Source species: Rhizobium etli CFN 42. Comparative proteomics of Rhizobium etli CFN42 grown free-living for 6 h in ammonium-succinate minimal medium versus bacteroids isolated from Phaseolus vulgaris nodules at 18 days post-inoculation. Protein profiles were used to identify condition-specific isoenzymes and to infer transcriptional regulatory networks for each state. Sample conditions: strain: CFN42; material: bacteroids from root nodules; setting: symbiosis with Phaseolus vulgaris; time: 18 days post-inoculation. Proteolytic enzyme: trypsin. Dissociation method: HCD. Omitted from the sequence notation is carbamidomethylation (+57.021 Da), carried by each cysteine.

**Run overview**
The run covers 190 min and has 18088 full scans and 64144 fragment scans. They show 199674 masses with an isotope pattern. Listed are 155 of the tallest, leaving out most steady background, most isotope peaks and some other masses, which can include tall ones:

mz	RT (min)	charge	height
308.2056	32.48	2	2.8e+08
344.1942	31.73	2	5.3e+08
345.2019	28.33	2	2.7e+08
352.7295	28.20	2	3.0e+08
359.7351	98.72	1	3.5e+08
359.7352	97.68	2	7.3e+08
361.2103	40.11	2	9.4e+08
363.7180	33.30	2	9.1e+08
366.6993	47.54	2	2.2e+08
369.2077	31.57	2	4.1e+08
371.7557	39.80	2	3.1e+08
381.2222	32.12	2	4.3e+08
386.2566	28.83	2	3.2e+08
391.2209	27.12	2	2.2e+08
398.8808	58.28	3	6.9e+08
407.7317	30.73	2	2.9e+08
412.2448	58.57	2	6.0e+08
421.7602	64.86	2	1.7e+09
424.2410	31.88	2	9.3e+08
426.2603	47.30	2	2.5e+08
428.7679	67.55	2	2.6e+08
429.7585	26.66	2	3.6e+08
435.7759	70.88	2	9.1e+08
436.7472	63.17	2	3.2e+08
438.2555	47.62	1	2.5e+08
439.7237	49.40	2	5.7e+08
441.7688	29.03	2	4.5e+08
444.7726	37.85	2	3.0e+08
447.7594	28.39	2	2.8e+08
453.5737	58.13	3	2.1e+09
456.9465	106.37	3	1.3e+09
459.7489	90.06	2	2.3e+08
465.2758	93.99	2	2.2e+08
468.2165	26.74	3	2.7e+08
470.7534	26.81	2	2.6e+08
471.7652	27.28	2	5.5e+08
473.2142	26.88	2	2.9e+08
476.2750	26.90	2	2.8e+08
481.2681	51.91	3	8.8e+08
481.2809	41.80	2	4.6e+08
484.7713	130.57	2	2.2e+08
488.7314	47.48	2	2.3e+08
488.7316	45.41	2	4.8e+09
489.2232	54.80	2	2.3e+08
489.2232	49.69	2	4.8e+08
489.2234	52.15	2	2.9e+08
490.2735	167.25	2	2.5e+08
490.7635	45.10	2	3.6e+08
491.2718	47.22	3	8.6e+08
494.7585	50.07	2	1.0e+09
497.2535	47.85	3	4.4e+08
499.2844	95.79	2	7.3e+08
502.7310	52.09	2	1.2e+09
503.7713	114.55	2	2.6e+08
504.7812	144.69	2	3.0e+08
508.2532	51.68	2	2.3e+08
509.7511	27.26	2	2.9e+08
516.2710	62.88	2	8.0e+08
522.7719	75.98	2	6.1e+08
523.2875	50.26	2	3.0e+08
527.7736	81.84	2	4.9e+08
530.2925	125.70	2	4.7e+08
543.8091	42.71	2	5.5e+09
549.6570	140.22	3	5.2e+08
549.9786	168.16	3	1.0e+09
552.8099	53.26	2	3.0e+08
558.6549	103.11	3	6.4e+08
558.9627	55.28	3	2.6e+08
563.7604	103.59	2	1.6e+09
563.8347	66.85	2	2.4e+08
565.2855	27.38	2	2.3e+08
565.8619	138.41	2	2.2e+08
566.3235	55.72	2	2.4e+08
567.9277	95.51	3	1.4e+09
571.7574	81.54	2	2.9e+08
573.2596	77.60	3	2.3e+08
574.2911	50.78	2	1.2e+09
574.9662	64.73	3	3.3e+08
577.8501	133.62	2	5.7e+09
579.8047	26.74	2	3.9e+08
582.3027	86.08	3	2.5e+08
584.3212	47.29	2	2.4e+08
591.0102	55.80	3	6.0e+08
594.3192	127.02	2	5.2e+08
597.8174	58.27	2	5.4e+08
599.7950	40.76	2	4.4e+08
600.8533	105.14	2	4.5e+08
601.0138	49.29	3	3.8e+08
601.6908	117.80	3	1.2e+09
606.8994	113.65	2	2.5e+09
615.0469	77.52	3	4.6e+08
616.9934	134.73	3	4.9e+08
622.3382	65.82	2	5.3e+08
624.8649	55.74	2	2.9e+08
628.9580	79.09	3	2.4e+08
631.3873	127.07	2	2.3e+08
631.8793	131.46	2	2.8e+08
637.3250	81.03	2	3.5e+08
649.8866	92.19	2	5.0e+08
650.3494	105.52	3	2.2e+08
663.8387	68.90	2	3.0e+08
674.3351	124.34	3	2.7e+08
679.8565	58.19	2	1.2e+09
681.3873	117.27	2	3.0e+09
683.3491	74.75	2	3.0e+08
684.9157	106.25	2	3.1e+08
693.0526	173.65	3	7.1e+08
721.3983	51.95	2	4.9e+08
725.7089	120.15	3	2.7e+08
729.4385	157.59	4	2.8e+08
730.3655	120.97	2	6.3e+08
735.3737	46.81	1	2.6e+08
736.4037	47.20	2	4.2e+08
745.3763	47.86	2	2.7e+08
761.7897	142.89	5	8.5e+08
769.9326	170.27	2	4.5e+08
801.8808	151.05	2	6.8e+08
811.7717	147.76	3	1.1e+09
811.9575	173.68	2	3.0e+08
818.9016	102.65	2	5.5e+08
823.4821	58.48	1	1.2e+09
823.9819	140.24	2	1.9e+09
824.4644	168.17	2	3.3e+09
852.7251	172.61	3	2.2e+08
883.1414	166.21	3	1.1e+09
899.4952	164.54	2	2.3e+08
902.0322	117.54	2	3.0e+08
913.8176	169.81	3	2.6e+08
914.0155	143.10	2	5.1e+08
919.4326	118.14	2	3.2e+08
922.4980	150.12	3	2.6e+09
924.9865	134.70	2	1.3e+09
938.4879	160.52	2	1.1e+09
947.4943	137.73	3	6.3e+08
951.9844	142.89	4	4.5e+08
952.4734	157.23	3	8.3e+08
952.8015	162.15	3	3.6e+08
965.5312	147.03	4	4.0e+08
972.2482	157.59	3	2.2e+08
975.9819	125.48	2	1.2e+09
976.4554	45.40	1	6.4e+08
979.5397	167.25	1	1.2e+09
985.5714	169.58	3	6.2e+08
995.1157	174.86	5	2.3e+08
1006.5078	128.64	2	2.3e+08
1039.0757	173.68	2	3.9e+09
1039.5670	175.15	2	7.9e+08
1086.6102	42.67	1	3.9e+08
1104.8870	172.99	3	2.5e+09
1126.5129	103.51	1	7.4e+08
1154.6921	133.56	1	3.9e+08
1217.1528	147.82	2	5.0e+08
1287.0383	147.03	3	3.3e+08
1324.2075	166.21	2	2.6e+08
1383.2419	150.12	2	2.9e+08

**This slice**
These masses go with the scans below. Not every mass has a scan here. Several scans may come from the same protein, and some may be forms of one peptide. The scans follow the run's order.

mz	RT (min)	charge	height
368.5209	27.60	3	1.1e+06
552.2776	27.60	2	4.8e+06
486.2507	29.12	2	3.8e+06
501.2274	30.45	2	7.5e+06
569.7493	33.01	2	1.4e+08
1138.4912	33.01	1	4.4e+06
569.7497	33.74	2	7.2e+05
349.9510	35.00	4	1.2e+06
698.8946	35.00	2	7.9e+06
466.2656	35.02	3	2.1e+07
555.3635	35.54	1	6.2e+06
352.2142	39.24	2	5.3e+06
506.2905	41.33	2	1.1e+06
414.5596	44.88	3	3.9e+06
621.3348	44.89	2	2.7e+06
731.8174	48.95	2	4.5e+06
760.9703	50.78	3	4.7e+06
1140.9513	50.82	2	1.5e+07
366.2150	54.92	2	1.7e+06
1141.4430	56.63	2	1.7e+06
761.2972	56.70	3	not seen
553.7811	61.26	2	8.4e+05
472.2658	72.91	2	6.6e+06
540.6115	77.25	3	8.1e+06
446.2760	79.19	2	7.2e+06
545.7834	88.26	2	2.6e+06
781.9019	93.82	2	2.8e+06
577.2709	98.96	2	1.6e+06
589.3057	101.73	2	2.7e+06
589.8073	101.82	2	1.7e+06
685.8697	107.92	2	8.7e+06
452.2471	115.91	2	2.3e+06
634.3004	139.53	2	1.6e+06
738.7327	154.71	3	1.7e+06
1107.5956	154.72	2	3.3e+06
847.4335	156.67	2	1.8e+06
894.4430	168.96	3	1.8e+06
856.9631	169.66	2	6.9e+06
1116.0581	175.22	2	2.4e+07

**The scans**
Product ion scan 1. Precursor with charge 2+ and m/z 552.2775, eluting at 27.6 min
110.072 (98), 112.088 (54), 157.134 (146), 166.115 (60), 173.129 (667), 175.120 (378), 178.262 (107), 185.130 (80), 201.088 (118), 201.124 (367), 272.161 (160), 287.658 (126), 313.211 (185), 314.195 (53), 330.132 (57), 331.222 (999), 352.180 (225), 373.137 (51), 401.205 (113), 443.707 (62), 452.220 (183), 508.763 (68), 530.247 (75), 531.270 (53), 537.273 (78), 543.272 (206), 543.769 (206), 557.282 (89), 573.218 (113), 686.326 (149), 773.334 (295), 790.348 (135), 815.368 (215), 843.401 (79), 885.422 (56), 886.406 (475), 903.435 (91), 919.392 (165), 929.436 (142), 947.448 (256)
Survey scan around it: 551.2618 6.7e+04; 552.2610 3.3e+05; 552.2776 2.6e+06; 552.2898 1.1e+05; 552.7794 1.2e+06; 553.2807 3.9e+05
Annotation:
imm. R-NH3: 112.088
int. LA-CO: 157.134
a2: 173.129
y1: 175.120
int. LA: 185.130
int. AE: 201.088
b2: 201.124
b3: 272.161
y4 2+: 287.658
y2-H2O: 313.211
y2-NH3: 314.195
int. AEE: 330.132
y2: 331.222
y5 2+: 352.180
int. EQD: 373.137
b4: 401.205
y7-NH3 2+: 443.707
y7 2+: 452.220
y8 2+: 508.763
b5: 530.247
prec-H2O 2+: 543.272
prec-NH3 2+: 543.769
y4-NH3: 557.282
y5-NH3: 686.326
b7: 773.334
y6-NH3: 815.368
y7-H2O: 885.422
y7-NH3: 886.406
y7: 903.435
b8: 929.436
Likeliest peptide: SLAEEQDRR
Probability: 99%

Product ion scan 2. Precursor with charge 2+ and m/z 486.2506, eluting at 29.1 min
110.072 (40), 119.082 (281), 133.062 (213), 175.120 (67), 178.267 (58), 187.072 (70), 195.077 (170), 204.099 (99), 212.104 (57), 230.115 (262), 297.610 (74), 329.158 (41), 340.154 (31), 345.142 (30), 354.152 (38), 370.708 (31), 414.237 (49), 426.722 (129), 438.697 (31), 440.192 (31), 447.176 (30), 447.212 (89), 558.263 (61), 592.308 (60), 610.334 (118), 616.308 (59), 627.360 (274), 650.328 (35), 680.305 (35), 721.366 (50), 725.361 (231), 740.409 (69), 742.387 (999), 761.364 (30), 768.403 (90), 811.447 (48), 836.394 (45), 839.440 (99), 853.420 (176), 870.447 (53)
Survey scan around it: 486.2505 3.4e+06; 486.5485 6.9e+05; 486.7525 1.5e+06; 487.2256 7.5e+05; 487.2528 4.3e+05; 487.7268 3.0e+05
Annotation:
y1: 133.062
y2-NH3: 187.072
y2: 204.099
b2-H2O: 212.104
b2: 230.115
int. DGR: 329.158
b3: 345.142
y4: 414.237
y8-H2O 2+: 426.722
b5: 558.263
y6-NH3: 610.334
y6: 627.360
y7-NH3: 725.361
a7: 740.409
y7: 742.387
b7: 768.403
a8: 811.447
b8: 839.440
y8-NH3: 853.420
y8: 870.447
Likeliest peptide: TQDGRPIAN
Probability: 99%

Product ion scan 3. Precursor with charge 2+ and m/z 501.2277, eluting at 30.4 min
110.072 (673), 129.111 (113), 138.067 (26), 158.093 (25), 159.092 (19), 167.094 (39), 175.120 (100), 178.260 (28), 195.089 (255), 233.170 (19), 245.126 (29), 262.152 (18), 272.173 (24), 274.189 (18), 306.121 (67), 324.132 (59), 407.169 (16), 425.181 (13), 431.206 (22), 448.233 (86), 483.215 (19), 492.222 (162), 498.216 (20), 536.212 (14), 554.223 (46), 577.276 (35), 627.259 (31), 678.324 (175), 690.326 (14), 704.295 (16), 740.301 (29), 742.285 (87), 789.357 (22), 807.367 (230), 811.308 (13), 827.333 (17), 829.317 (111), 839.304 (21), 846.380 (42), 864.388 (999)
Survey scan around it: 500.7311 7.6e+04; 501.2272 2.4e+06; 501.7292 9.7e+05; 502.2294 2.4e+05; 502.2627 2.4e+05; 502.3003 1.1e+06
Annotation:
imm. H: 110.072
y1-NH3: 158.093
imm. W: 159.092
a2: 167.094
y1: 175.120
b2: 195.089
y2-NH3: 245.126
y2: 262.152
b3-H2O: 306.121
b3: 324.132
b4-H2O: 407.169
b4: 425.181
y3-NH3: 431.206
y3: 448.233
prec-H2O 2+: 492.222
b5-H2O: 536.212
b5: 554.223
y4: 577.276
y5: 678.324
b6: 740.301
y6-H2O: 789.357
y6: 807.367
b7: 827.333
y7-H2O: 846.380
y7: 864.388
Likeliest peptide: HGETEWSR
Probability: 99%

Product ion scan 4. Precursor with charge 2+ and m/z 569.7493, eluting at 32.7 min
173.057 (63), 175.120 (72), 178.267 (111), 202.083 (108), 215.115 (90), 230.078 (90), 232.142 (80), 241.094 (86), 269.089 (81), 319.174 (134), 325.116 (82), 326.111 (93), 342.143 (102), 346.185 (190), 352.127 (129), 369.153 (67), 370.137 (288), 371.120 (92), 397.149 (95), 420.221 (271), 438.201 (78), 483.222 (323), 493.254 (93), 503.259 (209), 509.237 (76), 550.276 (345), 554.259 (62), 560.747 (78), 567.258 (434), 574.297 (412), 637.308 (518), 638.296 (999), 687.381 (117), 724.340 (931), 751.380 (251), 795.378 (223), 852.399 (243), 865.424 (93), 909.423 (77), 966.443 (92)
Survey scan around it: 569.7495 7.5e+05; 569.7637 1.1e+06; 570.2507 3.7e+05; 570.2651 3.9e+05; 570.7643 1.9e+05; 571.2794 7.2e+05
Annotation:
b2: 173.057
y1: 175.120
a3: 202.083
y2-NH3: 215.115
b3: 230.078
y2: 232.142
b4-H2O: 269.089
b5-H2O: 326.111
y4: 346.185
b6-H2O: 397.149
y5: 493.254
y6: 550.276
prec-H2O 2+: 560.747
y7: 637.308
y8: 724.340
y9: 795.378
y10: 852.399
y11: 909.423
y12: 966.443
Likeliest peptide: GDGGGASSGFGGGR
Probability: 99%

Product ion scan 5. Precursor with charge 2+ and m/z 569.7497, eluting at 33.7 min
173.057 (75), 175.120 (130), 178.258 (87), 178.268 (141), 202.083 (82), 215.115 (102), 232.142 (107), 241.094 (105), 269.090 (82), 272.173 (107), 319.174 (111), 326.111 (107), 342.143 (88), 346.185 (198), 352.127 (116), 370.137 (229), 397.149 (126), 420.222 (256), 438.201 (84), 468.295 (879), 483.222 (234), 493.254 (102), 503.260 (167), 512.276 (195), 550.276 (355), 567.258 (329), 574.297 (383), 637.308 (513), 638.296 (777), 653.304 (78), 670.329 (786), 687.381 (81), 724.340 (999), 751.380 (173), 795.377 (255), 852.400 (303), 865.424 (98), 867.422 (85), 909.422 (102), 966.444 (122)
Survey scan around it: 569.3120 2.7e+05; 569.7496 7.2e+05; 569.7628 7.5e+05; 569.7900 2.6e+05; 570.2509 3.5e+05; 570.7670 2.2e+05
The same precursor as scan 4. Recurring here: scan 4's y5, y6, y7, y8, y9, y10, y11 and y12.
Annotation:
b2: 173.057
y1: 175.120
a3: 202.083
y2-NH3: 215.115
y2: 232.142
b4-H2O: 269.090
b5-H2O: 326.111
y4: 346.185
b6-H2O: 397.149
y5: 493.254
y6: 550.276
y7: 637.308
y8: 724.340
y9: 795.377
y10: 852.400
y11: 909.422
y12: 966.444
Likeliest peptide: GDGGGASSGFGGGR
Probability: 99%
Apparently also in the isolation window: EGSNLAM(+15.99)TSGR, 2+, precursor 569.76. Ions: y3 319.174, y4 420.222, y5 567.258, y6 638.296, y7 751.380, y8 865.424

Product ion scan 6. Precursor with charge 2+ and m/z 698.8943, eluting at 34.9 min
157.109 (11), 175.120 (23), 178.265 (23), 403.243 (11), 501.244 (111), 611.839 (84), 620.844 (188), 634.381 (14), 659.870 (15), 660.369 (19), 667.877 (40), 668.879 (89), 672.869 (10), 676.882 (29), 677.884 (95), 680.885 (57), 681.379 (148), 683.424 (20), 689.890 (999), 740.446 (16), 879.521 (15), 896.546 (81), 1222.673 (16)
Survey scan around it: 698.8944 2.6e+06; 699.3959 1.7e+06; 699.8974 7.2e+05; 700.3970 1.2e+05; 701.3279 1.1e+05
Annotation:
y1-H2O: 157.109
y1: 175.120
b4: 501.244
b11 2+: 611.839
y11 2+: 620.844
y6: 683.424
prec-H2O 2+: 689.890
y8-NH3: 879.521
y8: 896.546
b11: 1222.673
Likeliest peptide: RTQDGRPIANLR
Probability: 90%

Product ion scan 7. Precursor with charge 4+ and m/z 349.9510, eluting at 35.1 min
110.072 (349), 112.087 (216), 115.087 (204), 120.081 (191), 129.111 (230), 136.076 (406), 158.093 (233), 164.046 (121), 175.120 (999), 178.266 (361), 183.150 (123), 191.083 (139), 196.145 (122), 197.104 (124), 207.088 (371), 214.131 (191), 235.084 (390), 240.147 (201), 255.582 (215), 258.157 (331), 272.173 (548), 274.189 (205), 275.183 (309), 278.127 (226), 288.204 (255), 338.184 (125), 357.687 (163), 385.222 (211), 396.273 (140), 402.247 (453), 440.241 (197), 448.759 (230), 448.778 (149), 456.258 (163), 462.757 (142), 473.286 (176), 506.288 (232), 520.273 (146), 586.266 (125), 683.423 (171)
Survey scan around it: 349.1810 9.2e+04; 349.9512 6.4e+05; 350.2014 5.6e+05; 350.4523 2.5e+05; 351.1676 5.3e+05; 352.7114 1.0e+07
Annotation:
imm. R-NH3: 112.087
y1-NH3: 158.093
y1: 175.120
b2-H2O: 240.147
b2: 258.157
y2: 288.204
b6 2+: 357.687
y3-NH3: 385.222
y3: 402.247
y8 2+: 448.778
y4-NH3: 456.258
b8 2+: 462.757
y4: 473.286
y9 2+: 506.288
y6: 683.423
Likeliest peptide: RTQDGRPIANLR
Probability: 99%

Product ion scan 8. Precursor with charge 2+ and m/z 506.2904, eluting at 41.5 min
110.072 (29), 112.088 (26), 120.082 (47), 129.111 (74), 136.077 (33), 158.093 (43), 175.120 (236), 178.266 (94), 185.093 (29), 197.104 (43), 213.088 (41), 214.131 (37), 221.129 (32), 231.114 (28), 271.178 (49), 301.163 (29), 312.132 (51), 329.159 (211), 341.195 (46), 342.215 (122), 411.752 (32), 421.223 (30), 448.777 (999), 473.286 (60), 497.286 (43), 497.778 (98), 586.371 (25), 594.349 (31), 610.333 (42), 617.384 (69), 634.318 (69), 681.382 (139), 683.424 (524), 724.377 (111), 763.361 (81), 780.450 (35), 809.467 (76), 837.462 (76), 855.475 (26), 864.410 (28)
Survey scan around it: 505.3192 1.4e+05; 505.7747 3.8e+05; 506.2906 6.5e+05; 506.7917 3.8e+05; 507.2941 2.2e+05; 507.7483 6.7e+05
Compared with scan 6, this peptide measures about 385.21 Da lighter. Recurring here: that scan's y1 and y6. Shifted by that mass: that scan's b11 to 837.462 (b8 here).
Annotation:
imm. R-NH3: 112.088
y1-NH3: 158.093
y1: 175.120
int. GR: 214.131
y2-NH3: 271.178
a3: 301.163
b3-NH3: 312.132
b3: 329.159
y6 2+: 342.215
y7-NH3 2+: 411.752
y8 2+: 448.777
y4: 473.286
prec-H2O 2+: 497.286
prec-NH3 2+: 497.778
y5: 586.371
b6: 610.333
y6: 683.424
b7: 724.377
a8: 809.467
b8: 837.462
Likeliest peptide: DGRPIANLR
Probability: 99%

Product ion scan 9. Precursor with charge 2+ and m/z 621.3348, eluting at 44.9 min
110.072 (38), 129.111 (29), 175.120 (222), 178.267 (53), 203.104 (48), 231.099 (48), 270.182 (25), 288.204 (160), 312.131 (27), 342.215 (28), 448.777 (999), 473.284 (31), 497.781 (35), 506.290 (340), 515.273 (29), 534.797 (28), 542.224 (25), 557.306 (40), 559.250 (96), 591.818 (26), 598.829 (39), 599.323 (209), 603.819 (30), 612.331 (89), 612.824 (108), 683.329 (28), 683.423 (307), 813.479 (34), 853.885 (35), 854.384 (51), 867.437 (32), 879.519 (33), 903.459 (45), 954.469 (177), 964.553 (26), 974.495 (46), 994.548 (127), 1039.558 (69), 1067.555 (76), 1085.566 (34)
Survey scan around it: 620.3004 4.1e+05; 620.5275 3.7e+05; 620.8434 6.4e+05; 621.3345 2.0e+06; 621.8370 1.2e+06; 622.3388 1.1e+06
Against scan 6, the neutral mass is about 155.12 Da lighter. Shared peaks include that scan's y1 and y6. Moved by the same mass: scan 6's b11 to 1067.555 (b10 here).
Annotation:
y1: 175.120
a2: 203.104
b2: 231.099
y2: 288.204
y6 2+: 342.215
y8 2+: 448.777
y4: 473.284
y9-NH3 2+: 497.781
y9 2+: 506.290
b5-NH3: 542.224
b5: 559.250
prec-H2O 2+: 612.331
prec-NH3 2+: 612.824
y6: 683.423
y8-NH3: 879.519
b9: 954.469
y9-NH3: 994.548
a10: 1039.558
b10: 1067.555
Likeliest peptide: TQ(+0.98)DGRPIANLR
Probability: 98%

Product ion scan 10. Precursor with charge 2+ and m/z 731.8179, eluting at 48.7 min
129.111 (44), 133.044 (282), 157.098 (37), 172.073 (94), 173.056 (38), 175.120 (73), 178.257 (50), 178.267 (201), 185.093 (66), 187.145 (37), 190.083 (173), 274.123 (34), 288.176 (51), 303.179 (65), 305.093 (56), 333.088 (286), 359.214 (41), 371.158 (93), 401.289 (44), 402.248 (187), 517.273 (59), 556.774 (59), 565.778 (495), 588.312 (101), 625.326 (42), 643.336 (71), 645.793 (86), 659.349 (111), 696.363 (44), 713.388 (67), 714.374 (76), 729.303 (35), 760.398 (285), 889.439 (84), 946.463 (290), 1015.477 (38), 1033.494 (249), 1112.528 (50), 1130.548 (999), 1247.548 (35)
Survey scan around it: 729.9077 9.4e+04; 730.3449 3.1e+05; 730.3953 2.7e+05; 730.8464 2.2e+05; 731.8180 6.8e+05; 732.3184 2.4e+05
Annotation:
imm. C(cam): 133.044
int. VG: 157.098
b2: 173.056
y1: 175.120
int. PS: 185.093
y3: 303.179
a3: 305.093
b3: 333.088
int. PSGE: 371.158
y4: 402.248
y5: 517.273
y12-H2O 2+: 556.774
y12 2+: 565.778
y6: 588.312
y13 2+: 645.793
y7: 659.349
y8: 760.398
y9: 889.439
y10: 946.463
y11-H2O: 1015.477
y11: 1033.494
y12-H2O: 1112.528
y12: 1130.548
Likeliest peptide: DGCPSGETAADVGAR
Probability: 99%

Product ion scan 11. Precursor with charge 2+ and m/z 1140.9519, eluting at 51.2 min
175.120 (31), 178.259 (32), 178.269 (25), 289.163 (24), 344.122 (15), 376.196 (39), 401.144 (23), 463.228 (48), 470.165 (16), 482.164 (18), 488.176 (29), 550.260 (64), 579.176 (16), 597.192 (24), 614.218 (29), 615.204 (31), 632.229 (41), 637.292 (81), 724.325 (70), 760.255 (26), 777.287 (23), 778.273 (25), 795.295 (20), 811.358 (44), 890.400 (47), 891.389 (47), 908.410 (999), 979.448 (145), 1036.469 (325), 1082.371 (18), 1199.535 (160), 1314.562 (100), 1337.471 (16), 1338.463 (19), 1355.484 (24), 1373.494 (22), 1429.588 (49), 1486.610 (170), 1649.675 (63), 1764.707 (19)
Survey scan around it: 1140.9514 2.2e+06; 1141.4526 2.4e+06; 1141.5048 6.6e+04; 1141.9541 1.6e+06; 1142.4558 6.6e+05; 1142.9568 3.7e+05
Annotation:
y1: 175.120
y2: 289.163
int. GGND: 344.122
y3: 376.196
y4: 463.228
y5: 550.260
b8-H2O: 614.218
b8-NH3: 615.204
b8: 632.229
y6: 637.292
y7: 724.325
b9-H2O: 777.287
b9-NH3: 778.273
b9: 795.295
y8: 811.358
y9-H2O: 890.400
y9-NH3: 891.389
y9: 908.410
y10: 979.448
y11: 1036.469
b12: 1082.371
y12: 1199.535
y13: 1314.562
b15-H2O: 1355.484
b15: 1373.494
y14: 1429.588
y15: 1486.610
y16: 1649.675
y17: 1764.707
Likeliest peptide: GSSGGGNDYGDDYGAPSSSSSSNR
Probability: 99%

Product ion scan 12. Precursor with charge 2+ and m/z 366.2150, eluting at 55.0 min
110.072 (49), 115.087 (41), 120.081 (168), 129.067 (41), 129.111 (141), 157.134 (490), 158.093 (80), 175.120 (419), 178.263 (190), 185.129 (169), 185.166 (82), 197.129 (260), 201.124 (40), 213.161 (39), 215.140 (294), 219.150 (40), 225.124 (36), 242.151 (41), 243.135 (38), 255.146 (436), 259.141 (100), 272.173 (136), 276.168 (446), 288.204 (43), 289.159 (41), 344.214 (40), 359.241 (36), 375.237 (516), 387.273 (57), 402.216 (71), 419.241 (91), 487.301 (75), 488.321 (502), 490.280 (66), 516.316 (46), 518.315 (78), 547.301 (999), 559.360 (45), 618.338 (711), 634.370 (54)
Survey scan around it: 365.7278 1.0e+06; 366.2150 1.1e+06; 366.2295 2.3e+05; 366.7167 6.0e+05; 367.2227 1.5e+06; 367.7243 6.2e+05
Annotation:
imm. F: 120.081
int. AG: 129.067
a2: 157.134
y1-NH3: 158.093
y1: 175.120
b2: 185.129
b3: 242.151
y2-NH3: 255.146
y2: 272.173
y3-NH3: 402.216
y3: 419.241
y4: 490.280
y5: 547.301
y6: 618.338
Likeliest peptide: LAGAFPR
Probability: 99%

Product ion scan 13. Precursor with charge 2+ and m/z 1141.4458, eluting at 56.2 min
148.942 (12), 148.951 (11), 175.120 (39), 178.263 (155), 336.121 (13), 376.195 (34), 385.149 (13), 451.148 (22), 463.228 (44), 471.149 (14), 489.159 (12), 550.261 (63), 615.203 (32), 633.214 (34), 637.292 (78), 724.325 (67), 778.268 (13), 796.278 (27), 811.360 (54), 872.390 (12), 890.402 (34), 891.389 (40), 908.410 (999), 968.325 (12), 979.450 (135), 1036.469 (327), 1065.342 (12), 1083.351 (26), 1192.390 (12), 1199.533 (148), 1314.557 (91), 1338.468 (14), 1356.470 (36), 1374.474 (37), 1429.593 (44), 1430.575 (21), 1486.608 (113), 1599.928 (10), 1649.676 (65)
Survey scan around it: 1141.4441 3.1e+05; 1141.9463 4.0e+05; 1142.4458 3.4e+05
Relative to scan 11, this peptide measures about 0.99 Da heavier. The peaks in common include that scan's y9, y10, y11, y12, y13, y14, y15 and y16. Shifted by that mass: scan 11's b8 to 633.214, b9 to 796.278, b12 to 1083.351, b15 to 1374.474.
Annotation:
y1: 175.120
int. DYG: 336.121
y3: 376.195
b6-H2O: 385.149
int. GN(+0.98)DY: 451.148
y4: 463.228
y5: 550.261
b8-H2O: 615.203
b8: 633.214
y6: 637.292
y7: 724.325
b9-H2O: 778.268
b9: 796.278
y8: 811.360
y9-H2O: 890.402
y9-NH3: 891.389
y9: 908.410
b11: 968.325
y10: 979.450
y11: 1036.469
b12-H2O: 1065.342
b12: 1083.351
y12: 1199.533
y13: 1314.557
b15-H2O: 1356.470
b15: 1374.474
y14: 1429.593
y15: 1486.608
y16: 1649.676
Likeliest peptide: GSSGGGN(+0.98)DYGDDYGAPSSSSSSNR
Probability: 95%

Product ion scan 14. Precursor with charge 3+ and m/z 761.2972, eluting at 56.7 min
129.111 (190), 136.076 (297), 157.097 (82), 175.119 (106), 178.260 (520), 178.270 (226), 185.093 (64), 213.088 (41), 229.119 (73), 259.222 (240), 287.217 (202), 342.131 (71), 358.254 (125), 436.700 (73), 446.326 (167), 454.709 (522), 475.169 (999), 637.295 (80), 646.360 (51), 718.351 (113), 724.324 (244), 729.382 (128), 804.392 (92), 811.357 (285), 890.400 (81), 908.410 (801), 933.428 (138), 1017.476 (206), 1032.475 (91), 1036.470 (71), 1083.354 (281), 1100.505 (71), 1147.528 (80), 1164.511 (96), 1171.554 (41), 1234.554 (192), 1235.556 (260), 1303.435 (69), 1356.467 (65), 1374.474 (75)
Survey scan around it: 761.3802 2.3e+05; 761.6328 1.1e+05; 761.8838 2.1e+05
The same neutral mass as scan 13, at another charge. Recurring here: that scan's b12, b15, y1, y6, y7, y8, y9 and y11.
Annotation:
imm. Y: 136.076
y1: 175.119
y9 2+: 454.709
y6: 637.295
y7: 724.324
y8: 811.357
y9-H2O: 890.400
y9: 908.410
y11: 1036.470
b12: 1083.354
b14: 1303.435
b15-H2O: 1356.467
b15: 1374.474
Likeliest peptide: GSSGGGN(+0.98)DYGDDYGAPSSSSSSNR
Probability: 75%

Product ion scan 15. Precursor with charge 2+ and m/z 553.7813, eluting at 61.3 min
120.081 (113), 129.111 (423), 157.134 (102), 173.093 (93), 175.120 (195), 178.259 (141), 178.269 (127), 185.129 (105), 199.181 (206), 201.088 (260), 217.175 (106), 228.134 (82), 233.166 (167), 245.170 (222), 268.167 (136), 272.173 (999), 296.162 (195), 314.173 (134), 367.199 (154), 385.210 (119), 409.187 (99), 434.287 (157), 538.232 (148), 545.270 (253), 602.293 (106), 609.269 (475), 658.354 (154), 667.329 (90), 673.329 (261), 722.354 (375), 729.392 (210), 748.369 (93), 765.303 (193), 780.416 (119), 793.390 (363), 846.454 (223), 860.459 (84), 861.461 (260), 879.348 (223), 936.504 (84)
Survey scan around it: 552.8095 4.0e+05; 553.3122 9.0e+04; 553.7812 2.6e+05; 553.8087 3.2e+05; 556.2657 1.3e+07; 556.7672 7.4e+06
Annotation:
a2: 173.093
y1: 175.120
b2: 201.088
b3-H2O: 296.162
b3: 314.173
b4-H2O: 367.199
b4: 385.210
y3: 409.187
y4: 538.232
prec-NH3 2+: 545.270
y5: 609.269
y6-CH4SO: 658.354
y6: 722.354
y7-CH4SO: 729.392
y7: 793.390
Likeliest peptide: EAIALAESM(+15.99)R
Probability: 99%

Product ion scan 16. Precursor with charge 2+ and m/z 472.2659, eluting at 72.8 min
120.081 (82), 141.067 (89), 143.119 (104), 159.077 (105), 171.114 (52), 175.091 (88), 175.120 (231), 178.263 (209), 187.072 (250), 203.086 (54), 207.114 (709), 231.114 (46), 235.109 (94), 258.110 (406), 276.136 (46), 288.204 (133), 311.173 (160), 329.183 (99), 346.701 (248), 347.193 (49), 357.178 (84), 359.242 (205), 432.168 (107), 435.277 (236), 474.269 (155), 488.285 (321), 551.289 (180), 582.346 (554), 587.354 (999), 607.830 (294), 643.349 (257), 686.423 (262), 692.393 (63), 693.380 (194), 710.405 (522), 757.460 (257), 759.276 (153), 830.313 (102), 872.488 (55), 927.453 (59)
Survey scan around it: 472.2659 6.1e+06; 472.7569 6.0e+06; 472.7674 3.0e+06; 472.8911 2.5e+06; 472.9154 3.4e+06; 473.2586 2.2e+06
Annotation:
a2: 159.077
y1: 175.120
b2: 187.072
b3: 258.110
y2: 288.204
a4: 329.183
b4: 357.178
y3: 359.242
y4: 488.285
y5: 587.354
y6: 686.423
y7: 757.460
y8: 872.488
Likeliest peptide: ADAVVEALR
Probability: 99%
Apparently also in the isolation window: RCDPDDALDIAR, 3+, precursor 472.89. Ions: b3 432.168, y4 474.269, b6 759.276, b7 830.313

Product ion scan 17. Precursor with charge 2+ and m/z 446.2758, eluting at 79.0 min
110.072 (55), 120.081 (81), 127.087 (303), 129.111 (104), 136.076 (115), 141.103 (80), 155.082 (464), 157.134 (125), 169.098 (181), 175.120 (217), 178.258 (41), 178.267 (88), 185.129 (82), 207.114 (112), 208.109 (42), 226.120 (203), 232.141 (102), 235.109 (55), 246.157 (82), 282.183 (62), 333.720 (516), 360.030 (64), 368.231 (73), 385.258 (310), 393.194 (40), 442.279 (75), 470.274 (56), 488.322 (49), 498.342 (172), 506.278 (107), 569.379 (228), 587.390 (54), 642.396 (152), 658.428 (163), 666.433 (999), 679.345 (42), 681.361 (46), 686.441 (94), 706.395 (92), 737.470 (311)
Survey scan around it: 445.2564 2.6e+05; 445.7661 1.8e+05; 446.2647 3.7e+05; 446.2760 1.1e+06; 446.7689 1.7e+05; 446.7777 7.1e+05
Annotation:
a2: 127.087
int. PA-CO: 141.103
b2: 155.082
int. AI-CO: 157.134
int. PA: 169.098
y1: 175.120
int. AI: 185.129
b3-H2O: 208.109
b3: 226.120
int. PAI: 282.183
y6 2+: 333.720
y3-NH3: 368.231
y3: 385.258
y4: 498.342
y5: 569.379
y6: 666.433
y7: 737.470
Likeliest peptide: GPAPAIPLR
Probability: 99%

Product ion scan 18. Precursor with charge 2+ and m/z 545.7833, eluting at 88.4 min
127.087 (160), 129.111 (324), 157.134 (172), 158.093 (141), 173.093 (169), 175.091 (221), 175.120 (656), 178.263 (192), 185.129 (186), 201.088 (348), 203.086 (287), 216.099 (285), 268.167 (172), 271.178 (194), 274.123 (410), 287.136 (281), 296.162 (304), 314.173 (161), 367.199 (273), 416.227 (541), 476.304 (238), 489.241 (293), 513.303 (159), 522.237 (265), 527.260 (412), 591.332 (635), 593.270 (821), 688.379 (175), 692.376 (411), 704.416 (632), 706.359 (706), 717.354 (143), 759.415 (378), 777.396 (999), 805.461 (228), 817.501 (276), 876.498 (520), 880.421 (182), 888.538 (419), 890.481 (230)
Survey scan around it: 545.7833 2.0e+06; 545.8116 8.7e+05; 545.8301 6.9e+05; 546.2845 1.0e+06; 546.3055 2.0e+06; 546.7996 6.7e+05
Compared with scan 15, this peptide measures about 16.00 Da lighter. Shared peaks include that scan's b2, b3 and y1. Moved by the same mass: that scan's y4 to 522.237, y5 to 593.270, y6 to 706.359, y7 to 777.396.
Annotation:
y1-NH3: 158.093
a2: 173.093
y1: 175.120
b2: 201.088
b3-H2O: 296.162
b3: 314.173
b4-H2O: 367.199
y4: 522.237
y5: 593.270
y6: 706.359
y7: 777.396
y8: 890.481
Likeliest peptide: EAIALAESMR
Probability: 99%
Apparently also in the isolation window: SQAIVFVDGR, 2+, precursor 546.30. Ions: b2 216.099, b3 287.136, y6 692.376, y7 805.461, y8 876.498

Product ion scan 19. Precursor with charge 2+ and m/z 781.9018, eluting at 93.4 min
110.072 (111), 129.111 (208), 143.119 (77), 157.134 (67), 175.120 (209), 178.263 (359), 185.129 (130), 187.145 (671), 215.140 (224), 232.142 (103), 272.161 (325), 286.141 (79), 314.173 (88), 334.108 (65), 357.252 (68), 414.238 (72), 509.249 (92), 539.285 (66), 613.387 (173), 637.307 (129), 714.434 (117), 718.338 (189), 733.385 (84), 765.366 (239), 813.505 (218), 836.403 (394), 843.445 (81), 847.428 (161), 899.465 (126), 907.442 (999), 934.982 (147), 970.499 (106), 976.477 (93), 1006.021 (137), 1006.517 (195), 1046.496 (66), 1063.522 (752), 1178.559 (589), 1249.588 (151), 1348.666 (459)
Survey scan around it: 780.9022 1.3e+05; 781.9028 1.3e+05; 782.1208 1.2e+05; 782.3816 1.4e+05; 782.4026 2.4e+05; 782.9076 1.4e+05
Annotation:
y1: 175.120
a2: 187.145
b2: 215.140
b3: 272.161
int. GLD: 286.141
y4: 509.249
b6-H2O: 539.285
y5: 637.307
y6: 765.366
y7: 836.403
y8: 907.442
y9: 1006.517
y10-NH3: 1046.496
y11: 1178.559
y13: 1348.666
Likeliest peptide: TIGLDGVAAQQGNYR
Probability: 99%

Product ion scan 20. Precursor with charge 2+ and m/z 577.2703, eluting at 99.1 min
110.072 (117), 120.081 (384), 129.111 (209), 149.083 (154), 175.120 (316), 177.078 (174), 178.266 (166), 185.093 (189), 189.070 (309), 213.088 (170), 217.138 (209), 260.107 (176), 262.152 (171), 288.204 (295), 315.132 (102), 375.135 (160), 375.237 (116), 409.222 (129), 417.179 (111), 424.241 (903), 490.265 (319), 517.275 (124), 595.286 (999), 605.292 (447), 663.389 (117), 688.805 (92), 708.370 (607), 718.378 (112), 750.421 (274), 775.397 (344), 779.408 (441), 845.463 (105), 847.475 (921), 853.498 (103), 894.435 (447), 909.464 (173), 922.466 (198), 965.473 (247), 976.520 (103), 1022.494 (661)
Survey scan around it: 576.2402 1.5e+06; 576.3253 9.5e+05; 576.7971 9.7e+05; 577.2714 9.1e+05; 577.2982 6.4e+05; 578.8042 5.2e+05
Annotation:
imm. F: 120.081
y1: 175.120
b2: 189.070
b3: 260.107
y2: 262.152
int. GADA: 315.132
b4: 375.135
y3: 409.222
y5: 595.286
y6: 708.370
y7: 779.408
y8: 894.435
y9: 965.473
y10: 1022.494
Likeliest peptide: MGADALGEFSR
Probability: 99%

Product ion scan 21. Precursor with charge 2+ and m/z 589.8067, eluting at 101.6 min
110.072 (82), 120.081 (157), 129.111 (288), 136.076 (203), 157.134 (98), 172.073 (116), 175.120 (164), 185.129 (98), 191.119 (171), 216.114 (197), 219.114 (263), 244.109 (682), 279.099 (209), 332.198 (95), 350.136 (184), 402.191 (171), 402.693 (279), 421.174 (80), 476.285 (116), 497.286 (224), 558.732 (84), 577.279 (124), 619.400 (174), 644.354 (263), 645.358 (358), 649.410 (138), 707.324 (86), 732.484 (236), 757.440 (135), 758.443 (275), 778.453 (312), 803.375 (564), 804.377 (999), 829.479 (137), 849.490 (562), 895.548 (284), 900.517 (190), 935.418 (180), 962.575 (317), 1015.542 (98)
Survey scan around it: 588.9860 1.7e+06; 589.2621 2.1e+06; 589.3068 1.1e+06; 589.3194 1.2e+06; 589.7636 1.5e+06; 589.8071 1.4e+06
Annotation:
imm. F: 120.081
imm. Y: 136.076
y1: 175.120
b2: 279.099
b3: 350.136
b4: 421.174
y4: 497.286
y5: 644.354
y5 isotope: 645.358
y6: 757.440
y6 isotope: 758.443
Likeliest peptide: YDAAIFPQPR as its M+1 isotope
Probability: 99%

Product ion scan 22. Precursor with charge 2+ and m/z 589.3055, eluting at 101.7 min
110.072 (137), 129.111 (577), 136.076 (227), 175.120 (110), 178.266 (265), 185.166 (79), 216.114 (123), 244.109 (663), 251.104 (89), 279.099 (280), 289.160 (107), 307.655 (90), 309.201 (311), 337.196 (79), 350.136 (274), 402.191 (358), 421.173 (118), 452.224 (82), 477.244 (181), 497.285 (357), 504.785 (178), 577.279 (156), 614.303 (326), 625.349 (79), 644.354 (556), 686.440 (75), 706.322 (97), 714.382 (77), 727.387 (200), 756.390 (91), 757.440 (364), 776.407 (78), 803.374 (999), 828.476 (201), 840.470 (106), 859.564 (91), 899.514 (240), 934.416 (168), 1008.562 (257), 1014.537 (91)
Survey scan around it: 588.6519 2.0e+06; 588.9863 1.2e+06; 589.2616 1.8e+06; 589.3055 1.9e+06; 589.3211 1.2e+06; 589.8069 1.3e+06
Annotation:
imm. Y: 136.076
y1: 175.120
a2: 251.104
b2: 279.099
b3: 350.136
b4: 421.173
y4: 497.285
y5: 644.354
y6: 757.440
y7: 828.476
y8: 899.514
y9: 1014.537
Likeliest peptide: YDAAIFPQPR
Probability: 99%

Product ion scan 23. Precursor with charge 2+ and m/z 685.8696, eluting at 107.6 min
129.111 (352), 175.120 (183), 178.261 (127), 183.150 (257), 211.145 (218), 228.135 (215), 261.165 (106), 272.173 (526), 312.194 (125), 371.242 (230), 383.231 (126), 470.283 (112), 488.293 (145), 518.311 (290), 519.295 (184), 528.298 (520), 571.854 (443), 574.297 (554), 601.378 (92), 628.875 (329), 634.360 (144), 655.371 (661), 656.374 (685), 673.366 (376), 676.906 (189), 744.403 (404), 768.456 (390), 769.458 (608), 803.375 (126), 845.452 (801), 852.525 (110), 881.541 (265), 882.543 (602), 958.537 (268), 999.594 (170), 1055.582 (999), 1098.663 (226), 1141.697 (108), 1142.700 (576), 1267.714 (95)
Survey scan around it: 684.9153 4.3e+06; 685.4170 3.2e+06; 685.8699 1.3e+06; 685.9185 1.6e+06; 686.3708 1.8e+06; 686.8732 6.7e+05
Annotation:
y1: 175.120
int. AVG: 228.135
int. PLT: 312.194
int. PLTA: 383.231
y11-H2O 2+: 519.295
y11 2+: 528.298
y6: 574.297
y7: 673.366
y8: 744.403
y9: 845.452
y10: 958.537
y11: 1055.582
Likeliest peptide: SDIPLTAVGEAAAR
Probability: 99%

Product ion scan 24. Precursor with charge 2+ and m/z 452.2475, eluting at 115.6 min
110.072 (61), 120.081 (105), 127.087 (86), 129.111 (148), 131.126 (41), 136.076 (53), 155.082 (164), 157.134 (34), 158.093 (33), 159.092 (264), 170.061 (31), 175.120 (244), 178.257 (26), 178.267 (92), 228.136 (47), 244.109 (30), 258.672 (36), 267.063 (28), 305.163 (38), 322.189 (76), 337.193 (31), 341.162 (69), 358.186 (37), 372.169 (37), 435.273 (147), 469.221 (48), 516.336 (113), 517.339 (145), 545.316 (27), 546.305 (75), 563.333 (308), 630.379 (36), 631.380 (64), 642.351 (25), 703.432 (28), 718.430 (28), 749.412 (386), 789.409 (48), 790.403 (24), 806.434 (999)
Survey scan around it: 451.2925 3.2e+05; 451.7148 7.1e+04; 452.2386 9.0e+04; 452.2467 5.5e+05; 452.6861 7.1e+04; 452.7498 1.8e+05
Annotation:
imm. F: 120.081
a2: 127.087
b2: 155.082
y1-NH3: 158.093
imm. W: 159.092
y1: 175.120
int. GW: 244.109
y2-NH3: 305.163
y2: 322.189
b3: 341.162
int. GWQ: 372.169
y3: 435.273
b4: 469.221
y4-NH3: 546.305
y4: 563.333
y5: 749.412
y6-NH3: 789.409
y6: 806.434
Likeliest peptide: PGWQLFR
Probability: 99%

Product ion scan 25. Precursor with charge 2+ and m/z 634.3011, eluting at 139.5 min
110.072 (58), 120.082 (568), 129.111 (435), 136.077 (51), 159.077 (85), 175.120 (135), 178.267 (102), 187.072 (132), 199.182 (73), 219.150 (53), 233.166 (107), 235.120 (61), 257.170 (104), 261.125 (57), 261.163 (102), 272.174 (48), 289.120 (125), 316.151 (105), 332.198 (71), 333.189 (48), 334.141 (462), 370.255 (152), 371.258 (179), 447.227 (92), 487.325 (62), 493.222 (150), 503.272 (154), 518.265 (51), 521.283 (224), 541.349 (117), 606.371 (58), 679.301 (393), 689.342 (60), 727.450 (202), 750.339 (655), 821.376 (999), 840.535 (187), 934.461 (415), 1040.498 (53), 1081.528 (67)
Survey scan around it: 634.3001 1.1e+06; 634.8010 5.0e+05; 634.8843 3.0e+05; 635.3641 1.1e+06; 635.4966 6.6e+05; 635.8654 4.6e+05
Annotation:
imm. F: 120.082
a2: 159.077
y1: 175.120
b2: 187.072
int. FL-CO: 233.166
int. FL: 261.163
int. AFL: 332.198
y3: 333.189
b3: 334.141
b4: 447.227
y4: 493.222
b5: 518.265
y5: 679.301
y6: 750.339
y7: 821.376
y8: 934.461
y9: 1081.528
Likeliest peptide: DAFLAAWCTGR
Probability: 99%

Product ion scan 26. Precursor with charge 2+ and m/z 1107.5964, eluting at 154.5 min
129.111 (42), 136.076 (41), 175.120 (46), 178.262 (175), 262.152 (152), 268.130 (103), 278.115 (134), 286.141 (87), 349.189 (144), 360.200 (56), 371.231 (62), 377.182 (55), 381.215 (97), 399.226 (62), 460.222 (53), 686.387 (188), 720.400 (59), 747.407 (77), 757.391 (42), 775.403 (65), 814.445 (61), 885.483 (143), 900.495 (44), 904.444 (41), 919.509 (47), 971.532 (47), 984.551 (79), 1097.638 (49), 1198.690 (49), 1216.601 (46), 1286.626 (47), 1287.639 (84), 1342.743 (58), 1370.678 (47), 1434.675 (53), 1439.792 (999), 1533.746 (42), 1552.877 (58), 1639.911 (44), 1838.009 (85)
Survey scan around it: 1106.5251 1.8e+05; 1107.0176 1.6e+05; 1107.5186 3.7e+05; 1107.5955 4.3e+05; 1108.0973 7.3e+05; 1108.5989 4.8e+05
Annotation:
imm. Y: 136.076
y1: 175.120
y2: 262.152
int. PTS-H2O: 268.130
b3: 278.115
int. PTS: 286.141
a4: 349.189
b4: 377.182
int. PTSL: 399.226
y6: 686.387
y14 2+: 720.400
a8: 747.407
b8-H2O: 757.391
b8: 775.403
y7: 814.445
y8: 885.483
y18 2+: 919.509
y9: 984.551
y10: 1097.638
y11: 1198.690
y13: 1342.743
y14: 1439.792
y15: 1552.877
y16: 1639.911
b19: 1838.009
Likeliest peptide: YGGVPTSLPGSTLVAQPVLDSR
Probability: 99%

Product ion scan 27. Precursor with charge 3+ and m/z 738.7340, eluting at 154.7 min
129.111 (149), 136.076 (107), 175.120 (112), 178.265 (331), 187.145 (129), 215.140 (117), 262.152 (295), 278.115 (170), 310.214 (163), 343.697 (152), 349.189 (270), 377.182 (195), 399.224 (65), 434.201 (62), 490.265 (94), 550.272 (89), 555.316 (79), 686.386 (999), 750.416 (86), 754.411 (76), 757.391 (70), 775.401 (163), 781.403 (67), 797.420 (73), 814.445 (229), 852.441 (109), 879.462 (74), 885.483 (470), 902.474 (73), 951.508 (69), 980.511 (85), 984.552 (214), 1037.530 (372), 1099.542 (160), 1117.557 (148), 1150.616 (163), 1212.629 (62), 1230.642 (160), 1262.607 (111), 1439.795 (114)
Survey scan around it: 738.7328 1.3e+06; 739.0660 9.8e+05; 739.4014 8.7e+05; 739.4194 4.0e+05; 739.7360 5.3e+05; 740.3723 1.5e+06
Same neutral mass as scan 26, at another charge and at about the same time. Shared peaks include scan 26's b8, y1, y2, y6, y7, y8, y9 and y14.
Annotation:
imm. Y: 136.076
y1: 175.120
int. TL-CO: 187.145
int. TL: 215.140
y2: 262.152
b3: 278.115
int. PVL: 310.214
y6 2+: 343.697
a4: 349.189
b4: 377.182
int. PTSL: 399.224
y4: 490.265
int. PGSTLV: 555.316
y6: 686.386
b8-H2O: 757.391
b8: 775.401
y7-NH3: 797.420
y7: 814.445
y8: 885.483
y9: 984.552
b12-H2O: 1099.542
b12: 1117.557
b13-H2O: 1212.629
b13: 1230.642
y14: 1439.795
Likeliest peptide: YGGVPTSLPGSTLVAQPVLDSR
Probability: 99%

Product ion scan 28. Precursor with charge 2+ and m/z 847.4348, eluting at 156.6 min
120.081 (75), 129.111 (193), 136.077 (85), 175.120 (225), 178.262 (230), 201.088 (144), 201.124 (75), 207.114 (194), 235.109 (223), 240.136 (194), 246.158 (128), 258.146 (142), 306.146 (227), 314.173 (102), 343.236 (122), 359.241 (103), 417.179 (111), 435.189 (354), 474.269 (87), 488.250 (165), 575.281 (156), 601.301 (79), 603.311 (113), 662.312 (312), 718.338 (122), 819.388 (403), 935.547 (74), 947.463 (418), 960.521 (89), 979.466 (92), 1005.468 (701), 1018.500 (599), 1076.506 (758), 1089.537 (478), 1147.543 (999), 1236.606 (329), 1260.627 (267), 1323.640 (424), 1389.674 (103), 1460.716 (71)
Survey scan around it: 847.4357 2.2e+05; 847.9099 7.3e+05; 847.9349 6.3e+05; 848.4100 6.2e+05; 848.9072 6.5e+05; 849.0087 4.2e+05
Annotation:
imm. F: 120.081
y1: 175.120
b2: 201.124
b3-H2O: 240.136
b3: 258.146
y4: 488.250
y5: 575.281
y6: 662.312
y8: 947.463
y9: 1018.500
y10: 1089.537
y11: 1236.606
y12: 1323.640
Likeliest peptide: LSGLSFAAVWSSPSER
Probability: 99%
Apparently also in the isolation window: SFAEIAAWTDEDIAR, 2+, precursor 847.91. Ions: b2 235.109, y2 246.158, b3 306.146, y3 359.241, b4 435.189, y4 474.269, y5 603.311, y6 718.338, y7 819.388, y8 1005.468, y9 1076.506, y10 1147.543, y11 1260.627, y12 1389.674, y13 1460.716

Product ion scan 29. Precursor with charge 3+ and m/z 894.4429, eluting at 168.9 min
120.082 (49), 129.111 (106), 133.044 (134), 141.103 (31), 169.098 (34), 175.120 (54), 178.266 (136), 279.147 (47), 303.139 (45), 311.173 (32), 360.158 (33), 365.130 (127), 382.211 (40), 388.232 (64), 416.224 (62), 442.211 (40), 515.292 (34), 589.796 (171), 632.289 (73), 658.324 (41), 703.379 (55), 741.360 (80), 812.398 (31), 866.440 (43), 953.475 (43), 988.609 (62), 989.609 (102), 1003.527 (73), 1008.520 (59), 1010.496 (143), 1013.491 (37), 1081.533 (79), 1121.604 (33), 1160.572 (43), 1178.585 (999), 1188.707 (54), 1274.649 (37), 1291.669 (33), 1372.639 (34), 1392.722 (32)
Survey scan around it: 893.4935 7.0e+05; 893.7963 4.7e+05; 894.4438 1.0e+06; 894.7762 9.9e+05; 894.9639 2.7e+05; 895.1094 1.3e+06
Annotation:
imm. F: 120.082
imm. C(cam): 133.044
int. AP-CO: 141.103
int. AP: 169.098
y1: 175.120
int. PNV: 311.173
b3: 365.130
int. VAPN: 382.211
y3: 388.232
y11 2+: 589.796
b6: 632.289
int. PNVAFE: 658.324
y6: 703.379
y7: 866.440
y8: 953.475
y9: 1010.496
b10: 1013.491
y10: 1081.533
b11: 1160.572
y11: 1178.585
y12-NH3: 1274.649
y12: 1291.669
b13-H2O: 1372.639
y13: 1392.722
Likeliest peptide: GFCPVAPNVAFETIPAGSYSLDNVR
Probability: 99%

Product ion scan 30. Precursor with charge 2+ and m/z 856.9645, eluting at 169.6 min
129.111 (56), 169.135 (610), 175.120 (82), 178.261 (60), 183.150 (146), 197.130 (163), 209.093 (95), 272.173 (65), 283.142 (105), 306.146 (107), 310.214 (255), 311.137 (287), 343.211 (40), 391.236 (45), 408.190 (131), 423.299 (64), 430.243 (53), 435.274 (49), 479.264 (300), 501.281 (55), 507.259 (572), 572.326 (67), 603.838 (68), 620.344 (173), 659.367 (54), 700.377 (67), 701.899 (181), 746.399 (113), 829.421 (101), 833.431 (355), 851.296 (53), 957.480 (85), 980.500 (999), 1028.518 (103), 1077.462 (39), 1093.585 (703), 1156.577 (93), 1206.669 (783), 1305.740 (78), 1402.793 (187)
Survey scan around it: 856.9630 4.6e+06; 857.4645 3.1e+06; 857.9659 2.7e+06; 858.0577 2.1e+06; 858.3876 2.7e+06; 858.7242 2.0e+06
Annotation:
int. PV-CO: 169.135
y1: 175.120
int. PV: 197.130
a4: 283.142
int. PVL: 310.214
b4: 311.137
b5: 408.190
int. PVLI: 423.299
y3: 435.274
a6: 479.264
b6: 507.259
y10 2+: 603.838
b7: 620.344
y5: 659.367
y12 2+: 701.899
y6: 746.399
y7: 833.431
y8: 980.500
y9: 1093.585
y10: 1206.669
y11: 1305.740
y12: 1402.793
Likeliest peptide: (-17.03)-QAGAPVLIFSSSHFLR
Probability: 99%

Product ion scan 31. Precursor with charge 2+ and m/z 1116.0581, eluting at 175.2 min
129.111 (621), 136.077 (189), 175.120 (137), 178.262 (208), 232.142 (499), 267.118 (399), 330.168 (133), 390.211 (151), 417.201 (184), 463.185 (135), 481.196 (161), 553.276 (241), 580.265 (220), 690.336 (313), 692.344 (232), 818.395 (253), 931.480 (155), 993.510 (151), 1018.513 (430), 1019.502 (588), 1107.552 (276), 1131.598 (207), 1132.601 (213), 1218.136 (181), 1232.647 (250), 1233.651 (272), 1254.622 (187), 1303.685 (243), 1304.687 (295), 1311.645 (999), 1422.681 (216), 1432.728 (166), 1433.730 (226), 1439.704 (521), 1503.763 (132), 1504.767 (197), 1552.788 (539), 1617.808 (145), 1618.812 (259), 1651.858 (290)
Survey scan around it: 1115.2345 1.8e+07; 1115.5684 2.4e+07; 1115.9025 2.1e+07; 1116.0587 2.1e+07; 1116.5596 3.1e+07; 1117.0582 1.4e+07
Annotation:
imm. Y: 136.077
y1: 175.120
y2: 232.142
int. TEV: 330.168
int. STEV: 417.201
b4-H2O: 463.185
b4: 481.196
b5: 580.265
y6: 692.344
y17-H2O 2+: 931.480
y9: 993.510
y10: 1107.552
y11: 1254.622
y12: 1311.645
y13-NH3: 1422.681
y13: 1439.704
y14: 1552.788
y15: 1651.858
Likeliest peptide: YSTEVVLQGFNSTLTMLDGR
Probability: 99%

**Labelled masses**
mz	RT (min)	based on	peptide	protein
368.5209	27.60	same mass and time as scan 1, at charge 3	SLAEEQDRR	Nucleotidyltransferase protein (Q2KC96)
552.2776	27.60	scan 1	SLAEEQDRR	Nucleotidyltransferase protein (Q2KC96)
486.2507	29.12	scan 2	TQDGRPIAN	ssb
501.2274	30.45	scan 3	HGETEWSR	Probable phosphoglycerate mutase protein (Q2KBT2)
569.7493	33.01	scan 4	GDGGGASSGFGGGR	ssb
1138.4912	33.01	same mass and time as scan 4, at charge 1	GDGGGASSGFGGGR	ssb
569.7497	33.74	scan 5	GDGGGASSGFGGGR	ssb
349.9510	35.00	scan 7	RTQDGRPIANLR	ssb
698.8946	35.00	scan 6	RTQDGRPIANLR	ssb
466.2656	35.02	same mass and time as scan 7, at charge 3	RTQDGRPIANLR	ssb
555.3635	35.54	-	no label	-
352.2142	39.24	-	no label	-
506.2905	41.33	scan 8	DGRPIANLR	ssb
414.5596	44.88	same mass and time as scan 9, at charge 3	TQ(+0.98)DGRPIANLR	ssb
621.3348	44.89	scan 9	TQ(+0.98)DGRPIANLR	ssb
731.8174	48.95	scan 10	DGCPSGETAADVGAR	Probable phosphoglycerate mutase protein (Q2KBT2)
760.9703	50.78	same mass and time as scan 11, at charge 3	GSSGGGNDYGDDYGAPSSSSSSNR	ssb
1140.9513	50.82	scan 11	GSSGGGNDYGDDYGAPSSSSSSNR	ssb
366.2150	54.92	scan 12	LAGAFPR	Nucleotidyltransferase protein (Q2KC96)
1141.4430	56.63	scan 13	GSSGGGN(+0.98)DYGDDYGAPSSSSSSNR	ssb
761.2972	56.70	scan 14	GSSGGGN(+0.98)DYGDDYGAPSSSSSSNR (uncertain)	ssb, if the peptide is right
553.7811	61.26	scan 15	EAIALAESM(+15.99)R	Acetyltransferase protein (Q2K4X7)
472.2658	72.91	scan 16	ADAVVEALR	Probable phosphoglycerate mutase protein (Q2KBT2)
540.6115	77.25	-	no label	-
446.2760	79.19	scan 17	GPAPAIPLR	Acetyltransferase protein (Q2K4X7)
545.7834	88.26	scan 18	EAIALAESMR	Acetyltransferase protein (Q2K4X7)
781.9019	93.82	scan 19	TIGLDGVAAQQGNYR	Acetyltransferase protein (Q2K4X7)
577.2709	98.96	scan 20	MGADALGEFSR	non-specific serine/threonine protein kinase (Q2K0C5)
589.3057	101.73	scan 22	YDAAIFPQPR	Acetyltransferase protein (Q2K4X7)
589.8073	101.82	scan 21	YDAAIFPQPR as its M+1 isotope	Acetyltransferase protein (Q2K4X7)
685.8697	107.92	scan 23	SDIPLTAVGEAAAR	Probable phosphoglycerate mutase protein (Q2KBT2)
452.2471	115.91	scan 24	PGWQLFR	Probable phosphoglycerate mutase protein (Q2KBT2)
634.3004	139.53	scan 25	DAFLAAWCTGR	Acetyltransferase protein (Q2K4X7)
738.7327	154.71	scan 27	YGGVPTSLPGSTLVAQPVLDSR	Acetyltransferase protein (Q2K4X7)
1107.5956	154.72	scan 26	YGGVPTSLPGSTLVAQPVLDSR	Acetyltransferase protein (Q2K4X7)
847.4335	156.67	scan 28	LSGLSFAAVWSSPSER	Probable phosphoglycerate mutase protein (Q2KBT2)
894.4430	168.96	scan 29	GFCPVAPNVAFETIPAGSYSLDNVR	non-specific serine/threonine protein kinase (Q2K0C5)
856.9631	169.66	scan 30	(-17.03)-QAGAPVLIFSSSHFLR	Probable phosphoglycerate mutase protein (Q2KBT2)
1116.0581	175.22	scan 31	YSTEVVLQGFNSTLTMLDGR	ssb

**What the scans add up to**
- Scans 1 and 12: 2 peptides of Nucleotidyltransferase protein (RHE_CH00725, Q2KC96). These scans cover residues 251-266 of its 328 residues.
- Scans 2, 4, 5, 6, 7, 8, 9, 11, 13 and 31: 7 peptides of Single-stranded DNA-binding protein (ssb, Q2K8E4). These scans cover residues 22-33 and 98-155 of its 171 residues. Scan 14 may belong here too.
- Scans 3, 10, 16, 23, 24, 28 and 30: 7 peptides of Probable phosphoglycerate mutase protein (RHE_CH00893, Q2KBT2). These scans cover residues 13-20, 28-41, 47-62 and 103-149 of its 193 residues.
- Scans 15, 17, 18, 19, 21, 22, 25, 26 and 27: 6 peptides of Acetyltransferase protein (RHE_CH03346, Q2K4X7). These scans cover residues 100-114, 127-148, 155-175, 241-250 and 263-271 of its 282 residues.
- Scans 20 and 29: 2 peptides of non-specific serine/threonine protein kinase (RHE_PE00133, Q2K0C5). These scans cover residues 272-282 and 622-646 of its 801 residues.